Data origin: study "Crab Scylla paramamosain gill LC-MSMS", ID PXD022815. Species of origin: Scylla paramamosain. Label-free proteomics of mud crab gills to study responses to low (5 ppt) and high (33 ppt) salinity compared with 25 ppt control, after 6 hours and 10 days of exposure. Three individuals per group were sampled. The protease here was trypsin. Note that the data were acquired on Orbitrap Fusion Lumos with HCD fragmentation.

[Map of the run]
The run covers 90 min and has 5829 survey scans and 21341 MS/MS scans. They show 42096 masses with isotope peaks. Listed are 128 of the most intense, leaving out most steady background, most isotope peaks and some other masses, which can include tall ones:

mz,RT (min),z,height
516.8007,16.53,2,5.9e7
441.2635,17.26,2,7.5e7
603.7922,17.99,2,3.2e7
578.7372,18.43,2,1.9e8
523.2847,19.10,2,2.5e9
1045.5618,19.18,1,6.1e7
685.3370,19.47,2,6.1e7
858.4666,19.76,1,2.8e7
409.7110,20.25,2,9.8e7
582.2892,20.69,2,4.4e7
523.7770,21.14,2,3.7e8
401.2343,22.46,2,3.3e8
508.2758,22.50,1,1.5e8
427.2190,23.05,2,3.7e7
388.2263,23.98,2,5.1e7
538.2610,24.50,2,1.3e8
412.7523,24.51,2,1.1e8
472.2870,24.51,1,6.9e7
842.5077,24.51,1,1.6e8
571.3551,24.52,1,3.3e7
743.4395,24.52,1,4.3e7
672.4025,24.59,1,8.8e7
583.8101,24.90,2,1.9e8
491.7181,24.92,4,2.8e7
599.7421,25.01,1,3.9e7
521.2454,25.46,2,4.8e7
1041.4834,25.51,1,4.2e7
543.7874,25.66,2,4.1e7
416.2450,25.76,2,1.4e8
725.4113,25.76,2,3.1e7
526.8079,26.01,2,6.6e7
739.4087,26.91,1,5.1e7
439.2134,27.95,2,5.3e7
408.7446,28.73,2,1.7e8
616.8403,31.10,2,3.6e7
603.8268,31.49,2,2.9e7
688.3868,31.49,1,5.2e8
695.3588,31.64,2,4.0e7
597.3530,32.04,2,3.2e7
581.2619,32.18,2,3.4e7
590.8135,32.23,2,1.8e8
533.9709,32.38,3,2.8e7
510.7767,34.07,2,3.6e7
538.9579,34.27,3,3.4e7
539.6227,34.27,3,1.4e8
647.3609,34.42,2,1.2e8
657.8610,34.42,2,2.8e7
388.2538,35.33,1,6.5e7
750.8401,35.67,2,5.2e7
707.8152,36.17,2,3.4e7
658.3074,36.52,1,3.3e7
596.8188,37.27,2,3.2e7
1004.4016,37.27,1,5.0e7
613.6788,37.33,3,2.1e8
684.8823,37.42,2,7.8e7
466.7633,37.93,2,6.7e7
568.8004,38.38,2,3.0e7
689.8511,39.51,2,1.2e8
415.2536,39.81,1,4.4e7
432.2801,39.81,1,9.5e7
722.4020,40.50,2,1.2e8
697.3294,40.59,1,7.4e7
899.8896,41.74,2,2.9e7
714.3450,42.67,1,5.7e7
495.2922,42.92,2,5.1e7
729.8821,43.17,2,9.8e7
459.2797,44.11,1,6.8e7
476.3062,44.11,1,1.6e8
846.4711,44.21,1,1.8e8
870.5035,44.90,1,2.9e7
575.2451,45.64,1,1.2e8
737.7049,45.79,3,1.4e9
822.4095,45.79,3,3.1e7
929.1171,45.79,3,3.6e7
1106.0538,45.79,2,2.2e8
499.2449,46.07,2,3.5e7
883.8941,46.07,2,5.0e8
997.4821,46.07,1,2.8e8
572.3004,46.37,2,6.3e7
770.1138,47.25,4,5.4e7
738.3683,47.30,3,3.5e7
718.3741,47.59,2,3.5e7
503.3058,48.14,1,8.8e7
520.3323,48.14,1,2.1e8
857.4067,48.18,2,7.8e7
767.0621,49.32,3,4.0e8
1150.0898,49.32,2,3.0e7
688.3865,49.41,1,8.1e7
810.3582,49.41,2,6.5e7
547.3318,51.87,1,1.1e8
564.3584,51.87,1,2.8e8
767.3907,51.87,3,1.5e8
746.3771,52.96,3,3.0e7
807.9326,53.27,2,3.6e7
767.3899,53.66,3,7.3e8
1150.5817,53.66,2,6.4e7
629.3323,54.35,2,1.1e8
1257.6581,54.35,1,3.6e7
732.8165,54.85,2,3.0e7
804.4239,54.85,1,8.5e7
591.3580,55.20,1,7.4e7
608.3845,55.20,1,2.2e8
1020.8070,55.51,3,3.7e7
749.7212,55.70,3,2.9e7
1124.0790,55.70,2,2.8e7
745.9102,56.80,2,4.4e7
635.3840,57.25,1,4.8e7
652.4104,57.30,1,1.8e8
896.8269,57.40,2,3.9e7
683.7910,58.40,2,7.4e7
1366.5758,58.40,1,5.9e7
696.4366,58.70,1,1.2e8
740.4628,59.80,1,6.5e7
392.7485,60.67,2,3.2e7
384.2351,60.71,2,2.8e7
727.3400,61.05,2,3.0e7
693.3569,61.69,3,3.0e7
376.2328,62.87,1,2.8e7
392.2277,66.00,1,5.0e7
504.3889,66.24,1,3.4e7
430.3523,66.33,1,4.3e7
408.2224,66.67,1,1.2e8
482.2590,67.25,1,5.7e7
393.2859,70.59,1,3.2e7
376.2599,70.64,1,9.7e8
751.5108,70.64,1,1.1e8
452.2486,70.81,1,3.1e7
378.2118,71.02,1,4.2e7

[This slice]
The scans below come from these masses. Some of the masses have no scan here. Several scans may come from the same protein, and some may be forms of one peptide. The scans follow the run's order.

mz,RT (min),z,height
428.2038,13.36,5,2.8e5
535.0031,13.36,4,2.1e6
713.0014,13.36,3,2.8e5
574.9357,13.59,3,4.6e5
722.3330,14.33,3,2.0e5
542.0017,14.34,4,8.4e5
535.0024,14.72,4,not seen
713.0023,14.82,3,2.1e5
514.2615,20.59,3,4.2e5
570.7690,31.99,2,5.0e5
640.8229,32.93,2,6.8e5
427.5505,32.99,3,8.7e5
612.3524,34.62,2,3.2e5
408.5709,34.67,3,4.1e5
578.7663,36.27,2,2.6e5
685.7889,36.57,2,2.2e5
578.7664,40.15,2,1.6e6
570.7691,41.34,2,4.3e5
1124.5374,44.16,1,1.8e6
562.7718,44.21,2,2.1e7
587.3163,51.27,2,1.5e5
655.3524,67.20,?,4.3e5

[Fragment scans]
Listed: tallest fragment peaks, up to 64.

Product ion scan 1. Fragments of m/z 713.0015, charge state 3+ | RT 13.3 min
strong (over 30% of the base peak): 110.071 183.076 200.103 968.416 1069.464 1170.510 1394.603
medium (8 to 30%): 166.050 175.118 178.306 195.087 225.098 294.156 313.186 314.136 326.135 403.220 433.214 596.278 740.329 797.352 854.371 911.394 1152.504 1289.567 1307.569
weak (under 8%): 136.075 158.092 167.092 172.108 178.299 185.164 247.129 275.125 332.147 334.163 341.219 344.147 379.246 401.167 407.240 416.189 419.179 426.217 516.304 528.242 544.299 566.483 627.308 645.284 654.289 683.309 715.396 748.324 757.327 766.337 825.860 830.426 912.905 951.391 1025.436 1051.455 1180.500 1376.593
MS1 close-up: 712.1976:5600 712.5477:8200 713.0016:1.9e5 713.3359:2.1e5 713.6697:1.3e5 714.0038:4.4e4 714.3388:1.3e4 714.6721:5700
Putative peptide: AQLVGHHSHTTGGGGGSYGGGSR
Assignment confidence: 99%
Also possible: nothing close
Source protein: Uncharacterized protein (O3P69_000147, A0AAW0UXX3)
Fragment matches: imm. H (110.071), imm. Y (136.075), y1-NH3 (158.092), int(GH-CO) (167.092), a2 (172.108), y1 (175.118), b2-NH3 (183.076), int(GH) (195.087), b2 (200.103), int(HS) (225.098), int(HH-CO) (247.129), int(HH) (275.125), int(VGH) (294.156), b3 (313.186), int(GHH) (332.147), int(QLV) (341.219), int(LVGH) (407.240), y5-NH3 (416.189), y10-NH3 2+ (419.179), y5 (433.214), y6 (596.278), y15-H2O 2+ (645.284), y15 2+ (654.289), y7 (683.309), y8 (740.329), y17-H2O 2+ (757.327), y17 2+ (766.337), y9 (797.352), y18-H2O 2+ (825.860), b8 (830.426), y10 (854.371), y11 (911.394), y20 2+ (912.905), y12-NH3 (951.391), y12 (968.416), y13-H2O (1051.455), y13 (1069.464), y14-H2O (1152.504), y14 (1170.510), y15-H2O (1289.567), y15 (1307.569), y16-H2O (1376.593), y16 (1394.603)

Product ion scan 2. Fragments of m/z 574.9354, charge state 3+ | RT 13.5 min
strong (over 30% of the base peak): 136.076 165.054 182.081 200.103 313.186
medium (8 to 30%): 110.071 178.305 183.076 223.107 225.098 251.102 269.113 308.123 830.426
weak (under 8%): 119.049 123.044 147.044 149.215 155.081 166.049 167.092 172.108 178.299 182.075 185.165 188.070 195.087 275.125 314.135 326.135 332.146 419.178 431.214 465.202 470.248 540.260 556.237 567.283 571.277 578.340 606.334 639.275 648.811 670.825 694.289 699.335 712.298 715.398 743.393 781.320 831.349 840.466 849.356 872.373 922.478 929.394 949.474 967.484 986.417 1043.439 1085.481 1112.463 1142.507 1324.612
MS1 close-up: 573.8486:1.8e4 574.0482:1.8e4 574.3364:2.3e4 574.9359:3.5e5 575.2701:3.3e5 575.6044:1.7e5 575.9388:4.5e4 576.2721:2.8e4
Relative to scan 1, this peptide measures about 414.20 Da lighter. Recurring here: scan 1's b2, b3 and b8. Shifted by that mass: that scan's y6 to 182.081 (y1 here), y7 to 269.113 (y2 here), y8 to 326.135 (y3 here).
Putative peptide: AQLVGHHSHTTGGGGGSY
Assignment confidence: 99%
Also possible: nothing close
Source protein: Uncharacterized protein (O3P69_000147, A0AAW0UXX3)
Fragment matches: imm. H (110.071), imm. Y (136.076), int(GH-CO) (167.092), a2 (172.108), y1 (182.081), b2-NH3 (183.076), int(GH) (195.087), b2 (200.103), int(HS) (225.098), y2-H2O (251.102), y2 (269.113), int(HH) (275.125), y3-H2O (308.123), b3 (313.186), y3 (326.135), int(GHH) (332.146), int(GHHS) (419.178), int(VGHH) (431.214), a6 (578.340), b6 (606.334), b14 2+ (670.825), b15 2+ (699.335), a7 (715.398), b7 (743.393), b8 (830.426), b9-H2O (949.474), b9 (967.484)

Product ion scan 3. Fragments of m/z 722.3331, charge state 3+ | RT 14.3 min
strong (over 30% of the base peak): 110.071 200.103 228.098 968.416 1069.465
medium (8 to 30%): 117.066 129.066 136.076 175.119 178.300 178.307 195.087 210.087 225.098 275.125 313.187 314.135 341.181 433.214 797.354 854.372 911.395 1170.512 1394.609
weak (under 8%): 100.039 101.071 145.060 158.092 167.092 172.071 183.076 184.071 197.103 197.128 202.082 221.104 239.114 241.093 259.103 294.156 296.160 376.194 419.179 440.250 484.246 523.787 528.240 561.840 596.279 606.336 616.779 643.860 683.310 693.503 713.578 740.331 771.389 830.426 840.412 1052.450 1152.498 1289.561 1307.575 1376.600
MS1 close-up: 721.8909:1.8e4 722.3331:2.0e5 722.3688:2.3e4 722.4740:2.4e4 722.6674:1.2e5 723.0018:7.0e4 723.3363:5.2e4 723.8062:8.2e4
Relative to scan 1, this peptide measures about 27.99 Da heavier. Shared peaks include scan 1's y9, y10, y11, y12, y13, y14, y15 and y16. Moved by the same mass: that scan's b2 to 228.098, b3 to 341.181.
Putative peptide: (fo)-AQLVGHHSHTTGGGGGSYGGGSR
Assignment confidence: 85%
Also possible: nothing close
Source protein: Uncharacterized protein (O3P69_000147, A0AAW0UXX3)
Fragment matches: b1 (100.039), imm. Q (101.071), imm. H (110.071), int(GS-CO) (117.066), imm. Y (136.076), int(GS) (145.060), y1-NH3 (158.092), int(GH-CO) (167.092), int(GGG) (172.071), y1 (175.119), int(GGS-H2O) (184.071), int(GH) (195.087), int(HS-CO) (197.103), a2 (200.103), int(GGS) (202.082), b2-H2O (210.087), int(HT-H2O) (221.104), int(HS) (225.098), b2 (228.098), int(HT) (239.114), int(GGGS) (259.103), int(HH) (275.125), int(VGH) (294.156), a3 (313.187), b3 (341.181), y4 (376.194), y10-NH3 2+ (419.179), y5 (433.214), b4 (440.250), y6 (596.279), y7 (683.310), y8 (740.331), b7 (771.389), y9 (797.354), b8-H2O (840.412), y10 (854.372), y11 (911.395), y12 (968.416), y13 (1069.465), y14-H2O (1152.498), y14 (1170.512), y15-H2O (1289.561), y15 (1307.575), y16-H2O (1376.600), y16 (1394.609)

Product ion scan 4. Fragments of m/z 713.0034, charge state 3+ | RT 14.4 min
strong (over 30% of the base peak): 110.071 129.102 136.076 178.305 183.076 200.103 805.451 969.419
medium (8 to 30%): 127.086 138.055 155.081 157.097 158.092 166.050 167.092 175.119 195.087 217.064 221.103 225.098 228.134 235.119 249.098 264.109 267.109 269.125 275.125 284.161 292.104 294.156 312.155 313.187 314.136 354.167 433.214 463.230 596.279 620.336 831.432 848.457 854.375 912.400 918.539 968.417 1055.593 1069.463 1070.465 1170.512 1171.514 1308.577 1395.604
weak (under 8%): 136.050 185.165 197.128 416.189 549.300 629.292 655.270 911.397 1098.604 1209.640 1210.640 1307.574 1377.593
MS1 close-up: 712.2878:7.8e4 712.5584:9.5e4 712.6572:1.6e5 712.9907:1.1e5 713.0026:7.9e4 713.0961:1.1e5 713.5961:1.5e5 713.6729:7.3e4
The same precursor as scan 1. Shared peaks include scan 1's y5, y6, y10, y11, y12, y13, y14 and y15.
Putative peptide: AQLVGHHSHTTGGGGGSYGGGSR
Assignment confidence: 99%
Also possible: nothing close
Source protein: Uncharacterized protein (O3P69_000147, A0AAW0UXX3)
Fragment matches: imm. H (110.071), imm. Y (136.076), y1-NH3 (158.092), y1 (175.119), b2-NH3 (183.076), b2 (200.103), int(VGH) (294.156), b3 (313.187), y5-NH3 (416.189), y5 (433.214), y6 (596.279), y10 (854.375), y11 (911.397), y11 iso1 (912.400), y12 (968.417), y12 iso1 (969.419), y13 (1069.463), y13 iso1 (1070.465), y14 (1170.512), y15 (1307.574)

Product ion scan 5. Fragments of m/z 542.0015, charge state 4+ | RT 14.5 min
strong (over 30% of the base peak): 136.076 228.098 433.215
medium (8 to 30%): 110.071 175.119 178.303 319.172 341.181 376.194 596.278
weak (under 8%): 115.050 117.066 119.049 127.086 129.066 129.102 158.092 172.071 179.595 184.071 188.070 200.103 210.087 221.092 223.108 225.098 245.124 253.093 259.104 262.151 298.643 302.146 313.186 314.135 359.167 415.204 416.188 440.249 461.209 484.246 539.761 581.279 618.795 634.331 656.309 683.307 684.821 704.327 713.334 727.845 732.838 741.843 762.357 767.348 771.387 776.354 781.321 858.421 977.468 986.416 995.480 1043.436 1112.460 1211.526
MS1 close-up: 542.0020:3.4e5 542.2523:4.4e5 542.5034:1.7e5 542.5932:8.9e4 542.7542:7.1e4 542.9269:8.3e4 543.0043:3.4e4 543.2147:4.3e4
The same neutral mass as scan 3, at another charge and at about the same time. Recurring here: scan 3's b3, b4, b7, y1, y4, y5, y6 and y7.
Putative peptide: (fo)-AQLVGHHSHTTGGGGGSYGGGSR
Assignment confidence: 90%
Also possible: nothing close
Source protein: Uncharacterized protein (O3P69_000147, A0AAW0UXX3)
Fragment matches: imm. H (110.071), int(GG) (115.050), imm. Y (136.076), y1-NH3 (158.092), int(GGG) (172.071), y1 (175.119), y4-H2O 2+ (179.595), a2 (200.103), b2-H2O (210.087), int(YG) (221.092), int(HS) (225.098), b2 (228.098), y2-NH3 (245.124), int(GGGS) (259.104), y2 (262.151), y6 2+ (298.643), y3-NH3 (302.146), a3 (313.186), y3 (319.172), b3 (341.181), y4-NH3 (359.167), y4 (376.194), y5-H2O (415.204), y5-NH3 (416.188), y5 (433.215), b4 (440.249), b10-H2O 2+ (539.761), y6 (596.278), b12-H2O 2+ (618.795), b6 (634.331), b13 2+ (656.309), y7 (683.307), b14 2+ (684.821), b15-H2O 2+ (704.327), b15 2+ (713.334), b16-H2O 2+ (732.838), b16 2+ (741.843), b7 (771.387), b17-H2O 2+ (776.354), b8 (858.421), b9-H2O (977.468), b9 (995.480)

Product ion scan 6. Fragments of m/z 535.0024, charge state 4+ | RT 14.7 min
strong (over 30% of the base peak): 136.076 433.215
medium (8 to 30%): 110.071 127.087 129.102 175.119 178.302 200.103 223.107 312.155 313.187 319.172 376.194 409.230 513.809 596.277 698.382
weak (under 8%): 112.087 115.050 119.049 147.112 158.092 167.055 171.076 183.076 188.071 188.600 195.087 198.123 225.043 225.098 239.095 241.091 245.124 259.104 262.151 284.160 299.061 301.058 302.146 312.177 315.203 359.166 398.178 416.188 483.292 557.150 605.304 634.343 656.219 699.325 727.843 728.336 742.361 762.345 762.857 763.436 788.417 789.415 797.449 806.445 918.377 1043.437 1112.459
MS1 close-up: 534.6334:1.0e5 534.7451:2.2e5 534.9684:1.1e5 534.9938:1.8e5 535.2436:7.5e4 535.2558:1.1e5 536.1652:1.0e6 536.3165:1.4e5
The same neutral mass as scan 1, at another charge. The peaks in common include that scan's b2, b3, y1, y5 and y6.
Putative peptide: AQLVGHHSHTTGGGGGSYGGGSR
Assignment confidence: 90%
Also possible: nothing close
Source protein: Uncharacterized protein (O3P69_000147, A0AAW0UXX3)
Fragment matches: imm. H (110.071), imm. R-NH3 (112.087), int(GG) (115.050), imm. Y (136.076), y1-NH3 (158.092), y1 (175.119), b2-NH3 (183.076), y4 2+ (188.600), int(GH) (195.087), b2 (200.103), int(HS) (225.098), y2-NH3 (245.124), int(GGGS) (259.104), y2 (262.151), y3-NH3 (302.146), b3 (313.187), y3 (319.172), y4-NH3 (359.166), y4 (376.194), y5-NH3 (416.188), y5 (433.215), y6 (596.277), b16 2+ (727.843), b17-NH3 2+ (762.857)

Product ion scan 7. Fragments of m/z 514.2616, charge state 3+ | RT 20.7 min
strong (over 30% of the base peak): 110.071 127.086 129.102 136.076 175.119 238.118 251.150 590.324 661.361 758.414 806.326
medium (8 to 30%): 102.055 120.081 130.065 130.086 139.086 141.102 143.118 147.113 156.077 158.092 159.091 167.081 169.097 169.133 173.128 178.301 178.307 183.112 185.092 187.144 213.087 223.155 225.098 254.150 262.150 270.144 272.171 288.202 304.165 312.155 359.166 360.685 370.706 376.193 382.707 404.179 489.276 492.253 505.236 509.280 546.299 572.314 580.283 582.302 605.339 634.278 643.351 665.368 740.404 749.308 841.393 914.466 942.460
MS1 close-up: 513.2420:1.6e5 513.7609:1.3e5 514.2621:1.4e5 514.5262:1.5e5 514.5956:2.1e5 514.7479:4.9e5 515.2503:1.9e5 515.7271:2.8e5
Putative peptide: LHSK(carb)LLGDEENSR
Assignment confidence: 90%
Also possible: nothing close
Source protein: 6-pyruvoyltetrahydropterin synthase (O3P69_003628, A0AAW0UHY7)
Fragment matches: imm. E (102.055), imm. H (110.071), y1-NH3 (158.092), y1 (175.119), a2 (223.155), b2 (251.150), y2 (262.150), y3-NH3 (359.166), y3 (376.193), b4-NH3 (492.253), y4 (505.236), b4 (509.280), b5-NH3 (605.339), y5 (634.278), y6 (749.308), y7 (806.326)

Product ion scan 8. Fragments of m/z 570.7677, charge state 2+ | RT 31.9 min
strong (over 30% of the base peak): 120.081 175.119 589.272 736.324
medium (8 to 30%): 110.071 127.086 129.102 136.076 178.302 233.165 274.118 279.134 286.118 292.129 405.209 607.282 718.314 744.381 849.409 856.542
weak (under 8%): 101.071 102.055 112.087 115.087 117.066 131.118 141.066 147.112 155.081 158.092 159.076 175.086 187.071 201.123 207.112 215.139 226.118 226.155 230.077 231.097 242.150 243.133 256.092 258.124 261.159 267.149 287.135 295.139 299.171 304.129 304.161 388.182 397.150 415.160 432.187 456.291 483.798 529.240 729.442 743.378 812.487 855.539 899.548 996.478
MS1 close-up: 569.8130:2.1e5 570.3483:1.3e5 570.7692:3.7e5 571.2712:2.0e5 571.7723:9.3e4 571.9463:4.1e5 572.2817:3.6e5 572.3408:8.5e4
Putative peptide: GSFLEW(ox)TER
Assignment confidence: 75%
Also possible: nothing close
Source protein: Rhodanese domain-containing protein (O3P69_019062, A0AAW0T782), if the peptide is right
Fragment matches: imm. E (102.055), imm. R-NH3 (112.087), a2 (117.066), imm. F (120.081), y1-NH3 (158.092), y1 (175.119), int(LE-CO) (215.139), int(TE) (231.097), int(FL-CO) (233.165), int(LE) (243.133), int(FL) (261.159), b3-H2O (274.118), int(W(ox)T-H2O) (286.118), y2-NH3 (287.135), b3 (292.129), y4-H2O 2+ (295.139), int(W(ox)T) (304.129), y2 (304.161), y3-NH3 (388.182), b4 (405.209), y4-H2O (589.272), y4 (607.282), b6-H2O (718.314), b6 (736.324), y6 (849.409), y7 (996.478)

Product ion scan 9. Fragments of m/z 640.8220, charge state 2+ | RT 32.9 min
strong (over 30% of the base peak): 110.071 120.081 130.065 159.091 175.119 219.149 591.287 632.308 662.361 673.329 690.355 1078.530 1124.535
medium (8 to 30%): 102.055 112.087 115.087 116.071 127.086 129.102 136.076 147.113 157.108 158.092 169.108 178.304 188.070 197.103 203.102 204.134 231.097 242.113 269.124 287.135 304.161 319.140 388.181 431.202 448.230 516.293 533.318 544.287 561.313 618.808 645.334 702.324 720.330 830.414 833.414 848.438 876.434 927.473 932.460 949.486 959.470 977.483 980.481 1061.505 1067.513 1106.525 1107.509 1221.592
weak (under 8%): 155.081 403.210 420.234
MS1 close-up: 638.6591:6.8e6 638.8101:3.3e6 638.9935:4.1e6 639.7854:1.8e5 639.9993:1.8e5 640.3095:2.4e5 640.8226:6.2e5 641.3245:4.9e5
Putative peptide: RGSFLEWTER
Assignment confidence: 99%
Also possible: nothing close
Source protein: Rhodanese domain-containing protein (O3P69_019062, A0AAW0T782)
Fragment matches: imm. E (102.055), imm. R-NH3 (112.087), imm. F (120.081), y1-H2O (157.108), y1-NH3 (158.092), imm. W (159.091), y1 (175.119), b2-NH3 (197.103), int(TE-CO) (203.102), int(TE) (231.097), y2-NH3 (287.135), y2 (304.161), y3-NH3 (388.181), a4 (420.234), b4-NH3 (431.202), b4 (448.230), a5 (533.318), b5-NH3 (544.287), b5 (561.313), y4 (591.287), p-NH3 2+ (632.308), a6 (662.361), b6-NH3 (673.329), b6 (690.355), y5-H2O (702.324), y5 (720.330), y6 (833.414), a7 (848.438), b7 (876.434), a8 (949.486), b8-H2O (959.470), b8 (977.483), y7 (980.481), y8 (1067.513), a9 (1078.530), b9 (1106.525), y9-NH3 (1107.509), y9 (1124.535)

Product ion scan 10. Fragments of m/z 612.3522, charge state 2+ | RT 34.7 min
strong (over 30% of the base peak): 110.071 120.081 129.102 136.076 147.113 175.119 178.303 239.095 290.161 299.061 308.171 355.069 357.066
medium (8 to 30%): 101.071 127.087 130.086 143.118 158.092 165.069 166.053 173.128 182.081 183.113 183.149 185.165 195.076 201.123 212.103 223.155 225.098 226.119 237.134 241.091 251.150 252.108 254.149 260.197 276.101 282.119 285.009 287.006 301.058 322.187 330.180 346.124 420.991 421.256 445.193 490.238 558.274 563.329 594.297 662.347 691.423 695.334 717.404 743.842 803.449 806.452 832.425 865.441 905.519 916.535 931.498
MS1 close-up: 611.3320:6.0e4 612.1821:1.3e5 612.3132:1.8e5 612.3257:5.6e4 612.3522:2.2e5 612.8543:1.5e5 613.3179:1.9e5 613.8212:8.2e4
Putative peptide: GIHLVTDEVLK
Assignment confidence: 99%
Also possible: nothing close
Source protein: Uncharacterized protein (O3P69_007589, A0AAW0UWH4)
Fragment matches: imm. H (110.071), y1-H2O (129.102), y1-NH3 (130.086), a2 (143.118), y1 (147.113), y2 (260.197), b3-H2O (290.161), b3 (308.171), int(TDE) (346.124), b4 (421.256), int(VTDE) (445.193), y7 (803.449), b8 (865.441), y8 (916.535)

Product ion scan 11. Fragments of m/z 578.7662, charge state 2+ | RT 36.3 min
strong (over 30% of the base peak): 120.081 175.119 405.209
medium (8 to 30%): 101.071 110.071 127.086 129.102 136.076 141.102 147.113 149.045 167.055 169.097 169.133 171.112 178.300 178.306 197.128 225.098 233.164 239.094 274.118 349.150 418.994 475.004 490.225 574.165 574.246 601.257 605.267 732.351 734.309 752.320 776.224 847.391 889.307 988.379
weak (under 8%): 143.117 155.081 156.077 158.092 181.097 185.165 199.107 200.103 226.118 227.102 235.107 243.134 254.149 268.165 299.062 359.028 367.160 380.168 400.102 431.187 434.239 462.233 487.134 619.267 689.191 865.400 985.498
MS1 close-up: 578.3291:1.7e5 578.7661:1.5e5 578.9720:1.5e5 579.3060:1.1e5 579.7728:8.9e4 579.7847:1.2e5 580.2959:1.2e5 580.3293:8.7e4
Putative peptide: GSFLEW(diox)TER
Assignment confidence: 90%
Also possible: nothing close
Source protein: Rhodanese domain-containing protein (O3P69_019062, A0AAW0T782)
Fragment matches: imm. F (120.081), y1-NH3 (158.092), y1 (175.119), b3-H2O (274.118), b4 (405.209), y4-H2O (605.267), b6-H2O (734.309), b6 (752.320), y6-H2O (847.391), y6 (865.400)

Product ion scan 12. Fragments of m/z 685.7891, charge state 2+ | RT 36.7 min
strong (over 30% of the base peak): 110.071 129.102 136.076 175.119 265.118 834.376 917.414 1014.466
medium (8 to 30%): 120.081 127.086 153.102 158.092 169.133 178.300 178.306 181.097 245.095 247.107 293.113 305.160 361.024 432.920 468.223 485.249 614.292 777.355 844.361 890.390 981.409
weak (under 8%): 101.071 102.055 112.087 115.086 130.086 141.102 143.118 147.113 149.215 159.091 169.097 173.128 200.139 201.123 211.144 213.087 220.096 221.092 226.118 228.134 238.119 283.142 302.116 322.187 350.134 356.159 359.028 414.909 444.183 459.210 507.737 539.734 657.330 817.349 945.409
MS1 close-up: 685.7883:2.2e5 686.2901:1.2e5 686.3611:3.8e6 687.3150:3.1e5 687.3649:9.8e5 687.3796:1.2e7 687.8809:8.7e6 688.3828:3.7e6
Putative peptide: EYPM(ox)GYEYFR
Assignment confidence: 99%
Also possible: nothing close
Source protein: Complex 1 LYR protein domain-containing protein (O3P69_010689, A0AAW0TFR3)
Fragment matches: a1 (102.055), imm. R-NH3 (112.087), imm. F (120.081), imm. Y (136.076), y1-NH3 (158.092), y1 (175.119), int(GY) (221.092), int(PM(ox)) (245.095), a2 (265.118), b2 (293.113), int(PM(ox)G) (302.116), y2-NH3 (305.160), y2 (322.187), int(GYE) (350.134), y3-NH3 (468.223), y3 (485.249), y8-CH4SO 2+ (507.737), y8 2+ (539.734), y4 (614.292), y5 (777.355), y6-NH3 (817.349), y6 (834.376), y7-CH4SO (917.414), y7 (981.409), y8-CH4SO (1014.466)

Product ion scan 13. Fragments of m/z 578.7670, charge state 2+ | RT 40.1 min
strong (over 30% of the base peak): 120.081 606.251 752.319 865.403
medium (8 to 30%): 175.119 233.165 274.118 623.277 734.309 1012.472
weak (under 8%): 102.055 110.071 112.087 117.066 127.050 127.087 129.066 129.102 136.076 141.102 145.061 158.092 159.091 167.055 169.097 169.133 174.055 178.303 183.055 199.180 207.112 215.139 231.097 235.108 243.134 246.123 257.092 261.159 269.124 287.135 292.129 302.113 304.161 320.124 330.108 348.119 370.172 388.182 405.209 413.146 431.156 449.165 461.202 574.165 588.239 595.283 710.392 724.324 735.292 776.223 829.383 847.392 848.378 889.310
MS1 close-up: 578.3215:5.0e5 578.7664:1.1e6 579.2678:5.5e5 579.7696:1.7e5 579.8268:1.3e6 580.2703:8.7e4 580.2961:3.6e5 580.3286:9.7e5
The same precursor as scan 11, but 4 min later. Shared peaks include scan 11's b4, b6, y1 and y6.
Putative peptide: GSFLEW(diox)TER
Assignment confidence: 90%
Also possible: nothing close
Source protein: Rhodanese domain-containing protein (O3P69_019062, A0AAW0T782)
Fragment matches: imm. E (102.055), imm. R-NH3 (112.087), a2 (117.066), imm. F (120.081), b2-H2O (127.050), b2 (145.061), y1-NH3 (158.092), imm. W (159.091), y1 (175.119), int(SF-CO) (207.112), int(LE-CO) (215.139), int(TE) (231.097), int(FL-CO) (233.165), int(SF) (235.108), int(LE) (243.134), int(FL) (261.159), b3-H2O (274.118), y2-NH3 (287.135), b3 (292.129), int(W(diox)T-H2O) (302.113), y2 (304.161), int(W(diox)T) (320.124), int(EW(diox)-H2O) (330.108), int(EW(diox)) (348.119), y3-NH3 (388.182), b4 (405.209), int(EW(diox)T-H2O) (431.156), int(EW(diox)T) (449.165), int(LEW(diox)) (461.202), y4-NH3 (606.251), y4 (623.277), a6 (724.324), b6-H2O (734.309), y5-NH3 (735.292), b6 (752.319), y6-H2O (847.392), y6-NH3 (848.378), y6 (865.403), y7 (1012.472)

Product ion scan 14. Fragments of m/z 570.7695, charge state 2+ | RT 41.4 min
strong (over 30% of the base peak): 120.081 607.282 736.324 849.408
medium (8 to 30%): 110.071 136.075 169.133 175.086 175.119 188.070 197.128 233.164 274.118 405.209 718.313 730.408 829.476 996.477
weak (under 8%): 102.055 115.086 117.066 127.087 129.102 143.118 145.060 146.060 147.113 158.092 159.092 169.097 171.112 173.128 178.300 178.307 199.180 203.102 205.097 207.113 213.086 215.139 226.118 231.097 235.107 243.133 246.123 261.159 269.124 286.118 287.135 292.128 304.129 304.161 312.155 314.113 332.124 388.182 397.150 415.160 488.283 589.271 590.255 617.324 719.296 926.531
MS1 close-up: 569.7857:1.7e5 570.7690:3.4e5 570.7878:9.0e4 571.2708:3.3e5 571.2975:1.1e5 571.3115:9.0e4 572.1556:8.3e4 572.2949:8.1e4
Against scan 11, the neutral mass is about 15.99 Da lighter. Recurring here: scan 11's b4 and y1. Moved by the same mass: scan 11's b6 to 736.324, y6 to 849.408.
Putative peptide: GSFLEW(ox)TER
Assignment confidence: 75%
Also possible: nothing close
Source protein: Rhodanese domain-containing protein (O3P69_019062, A0AAW0T782), if the peptide is right
Fragment matches: imm. E (102.055), a2 (117.066), imm. F (120.081), b2 (145.060), y1-NH3 (158.092), imm. W (159.092), y1 (175.119), int(TE-CO) (203.102), int(SF-CO) (207.113), int(TE-H2O) (213.086), int(LE-CO) (215.139), int(TE) (231.097), int(FL-CO) (233.164), int(SF) (235.107), int(LE) (243.133), int(FL) (261.159), b3-H2O (274.118), int(W(ox)T-H2O) (286.118), y2-NH3 (287.135), b3 (292.128), int(W(ox)T) (304.129), y2 (304.161), int(EW(ox)-H2O) (314.113), int(EW(ox)) (332.124), y3-NH3 (388.182), b4 (405.209), y4-H2O (589.271), y4-NH3 (590.255), y4 (607.282), b6-H2O (718.313), y5-NH3 (719.296), b6 (736.324), y6 (849.408), y7 (996.477)

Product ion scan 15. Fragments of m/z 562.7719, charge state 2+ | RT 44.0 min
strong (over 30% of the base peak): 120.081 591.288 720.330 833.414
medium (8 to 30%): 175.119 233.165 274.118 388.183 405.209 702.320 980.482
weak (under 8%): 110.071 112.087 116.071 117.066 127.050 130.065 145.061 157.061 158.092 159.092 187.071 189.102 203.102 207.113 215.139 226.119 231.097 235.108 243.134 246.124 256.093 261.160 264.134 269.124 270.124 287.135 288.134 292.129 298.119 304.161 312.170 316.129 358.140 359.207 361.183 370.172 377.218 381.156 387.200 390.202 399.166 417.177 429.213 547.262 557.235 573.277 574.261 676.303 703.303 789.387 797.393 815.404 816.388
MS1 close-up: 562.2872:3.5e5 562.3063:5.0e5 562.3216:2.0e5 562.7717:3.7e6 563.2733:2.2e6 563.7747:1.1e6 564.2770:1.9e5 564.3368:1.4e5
Compared with scan 11, this peptide measures about 31.99 Da lighter. The peaks in common include scan 11's b4 and y1. Shifted by that mass: that scan's b6 to 720.330, y6 to 833.414.
Putative peptide: GSFLEWTER
Assignment confidence: 99%
Also possible: nothing close
Source protein: Rhodanese domain-containing protein (O3P69_019062, A0AAW0T782)
Fragment matches: imm. R-NH3 (112.087), a2 (117.066), imm. F (120.081), b2-H2O (127.050), b2 (145.061), y1-NH3 (158.092), imm. W (159.092), y1 (175.119), int(TE-CO) (203.102), int(SF-CO) (207.113), int(LE-CO) (215.139), int(TE) (231.097), int(FL-CO) (233.165), int(SF) (235.108), int(LE) (243.134), int(FL) (261.160), a3 (264.134), int(WT-H2O) (270.124), b3-H2O (274.118), y2-NH3 (287.135), int(WT) (288.134), b3 (292.129), int(EW-H2O) (298.119), y2 (304.161), int(EW) (316.129), a4 (377.218), b4-H2O (387.200), y3-NH3 (388.183), int(FLE) (390.202), int(EWT-H2O) (399.166), b4 (405.209), int(EWT) (417.177), int(LEW) (429.213), y4-H2O (573.277), y4-NH3 (574.261), y4 (591.288), b6-H2O (702.320), y5-NH3 (703.303), b6 (720.330), y6-H2O (815.404), y6-NH3 (816.388), y6 (833.414), y7 (980.482)

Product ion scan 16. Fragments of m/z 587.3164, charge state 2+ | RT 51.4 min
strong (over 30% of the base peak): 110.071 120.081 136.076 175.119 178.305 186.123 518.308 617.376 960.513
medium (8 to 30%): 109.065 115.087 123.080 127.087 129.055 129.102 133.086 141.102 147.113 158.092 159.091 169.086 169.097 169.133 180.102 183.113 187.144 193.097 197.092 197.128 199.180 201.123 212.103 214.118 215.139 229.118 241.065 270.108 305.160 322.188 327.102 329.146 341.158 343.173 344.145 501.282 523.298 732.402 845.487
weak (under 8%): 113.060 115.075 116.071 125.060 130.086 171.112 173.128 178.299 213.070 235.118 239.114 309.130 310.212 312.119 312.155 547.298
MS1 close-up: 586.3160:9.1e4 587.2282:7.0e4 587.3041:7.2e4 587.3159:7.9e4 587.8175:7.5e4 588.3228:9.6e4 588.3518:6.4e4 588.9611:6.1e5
Putative peptide: NVDLDVPVFR
Assignment confidence: 99%
Also possible: nothing close
Source protein: 6-pyruvoyltetrahydropterin synthase (O3P69_003628, A0AAW0UHY7)
Fragment matches: imm. F (120.081), y1-NH3 (158.092), int(VP-CO) (169.133), y1 (175.119), a2 (186.123), b2-NH3 (197.092), int(VP) (197.128), int(DL-CO) (201.123), b2 (214.118), int(DL) (229.118), y2-NH3 (305.160), b3-NH3 (312.119), int(DVP) (312.155), y2 (322.188), b3 (329.146), int(DLD) (344.145), y4-NH3 (501.282), y4 (518.308), y5 (617.376), y6 (732.402), y7 (845.487), y8 (960.513)

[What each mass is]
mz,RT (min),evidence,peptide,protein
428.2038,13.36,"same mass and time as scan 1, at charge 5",AQLVGHHSHTTGGGGGSYGGGSR,Uncharacterized protein (A0AAW0UXX3)
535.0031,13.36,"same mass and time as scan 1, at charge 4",AQLVGHHSHTTGGGGGSYGGGSR,Uncharacterized protein (A0AAW0UXX3)
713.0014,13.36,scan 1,AQLVGHHSHTTGGGGGSYGGGSR,Uncharacterized protein (A0AAW0UXX3)
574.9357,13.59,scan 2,AQLVGHHSHTTGGGGGSY,Uncharacterized protein (A0AAW0UXX3)
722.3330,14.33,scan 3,(fo)-AQLVGHHSHTTGGGGGSYGGGSR,Uncharacterized protein (A0AAW0UXX3)
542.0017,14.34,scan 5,(fo)-AQLVGHHSHTTGGGGGSYGGGSR,Uncharacterized protein (A0AAW0UXX3)
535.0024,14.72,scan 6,AQLVGHHSHTTGGGGGSYGGGSR,Uncharacterized protein (A0AAW0UXX3)
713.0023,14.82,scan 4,AQLVGHHSHTTGGGGGSYGGGSR,Uncharacterized protein (A0AAW0UXX3)
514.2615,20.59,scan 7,LHSK(carb)LLGDEENSR,6-pyruvoyltetrahydropterin synthase (A0AAW0UHY7)
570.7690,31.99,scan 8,GSFLEW(ox)TER (uncertain),"Rhodanese domain-containing protein (A0AAW0T782), if the peptide is right"
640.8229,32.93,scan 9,RGSFLEWTER,Rhodanese domain-containing protein (A0AAW0T782)
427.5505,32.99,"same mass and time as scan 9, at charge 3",RGSFLEWTER,Rhodanese domain-containing protein (A0AAW0T782)
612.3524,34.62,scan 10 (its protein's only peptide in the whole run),GIHLVTDEVLK,Uncharacterized protein (A0AAW0UWH4) (rests on one peptide)
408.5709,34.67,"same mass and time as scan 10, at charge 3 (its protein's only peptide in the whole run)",GIHLVTDEVLK,Uncharacterized protein (A0AAW0UWH4) (rests on one peptide)
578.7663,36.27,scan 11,GSFLEW(diox)TER,Rhodanese domain-containing protein (A0AAW0T782)
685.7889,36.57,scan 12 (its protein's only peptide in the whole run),EYPM(ox)GYEYFR,Complex 1 LYR protein domain-containing protein (A0AAW0TFR3) (rests on one peptide)
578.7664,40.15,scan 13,GSFLEW(diox)TER,Rhodanese domain-containing protein (A0AAW0T782)
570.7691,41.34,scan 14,GSFLEW(ox)TER (uncertain),"Rhodanese domain-containing protein (A0AAW0T782), if the peptide is right"
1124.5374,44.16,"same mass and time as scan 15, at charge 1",GSFLEWTER,Rhodanese domain-containing protein (A0AAW0T782)
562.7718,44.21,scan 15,GSFLEWTER,Rhodanese domain-containing protein (A0AAW0T782)
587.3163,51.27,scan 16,NVDLDVPVFR,6-pyruvoyltetrahydropterin synthase (A0AAW0UHY7)
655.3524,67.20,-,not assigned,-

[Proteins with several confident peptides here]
- Scans 1, 2, 3, 4, 5 and 6: 2 peptides of Uncharacterized protein (O3P69_000147, A0AAW0UXX3). These scans cover residues 65-87 of its 206 residues.
- Scans 7 and 16: 2 peptides of 6-pyruvoyltetrahydropterin synthase (O3P69_003628, A0AAW0UHY7). These scans cover residues 25-37 and 91-100 of its 149 residues.
- Scans 9, 11, 13 and 15: 2 peptides of Rhodanese domain-containing protein (O3P69_019062, A0AAW0T782). These scans cover residues 100-109 of its 124 residues. Scans 8 and 14 may belong here too.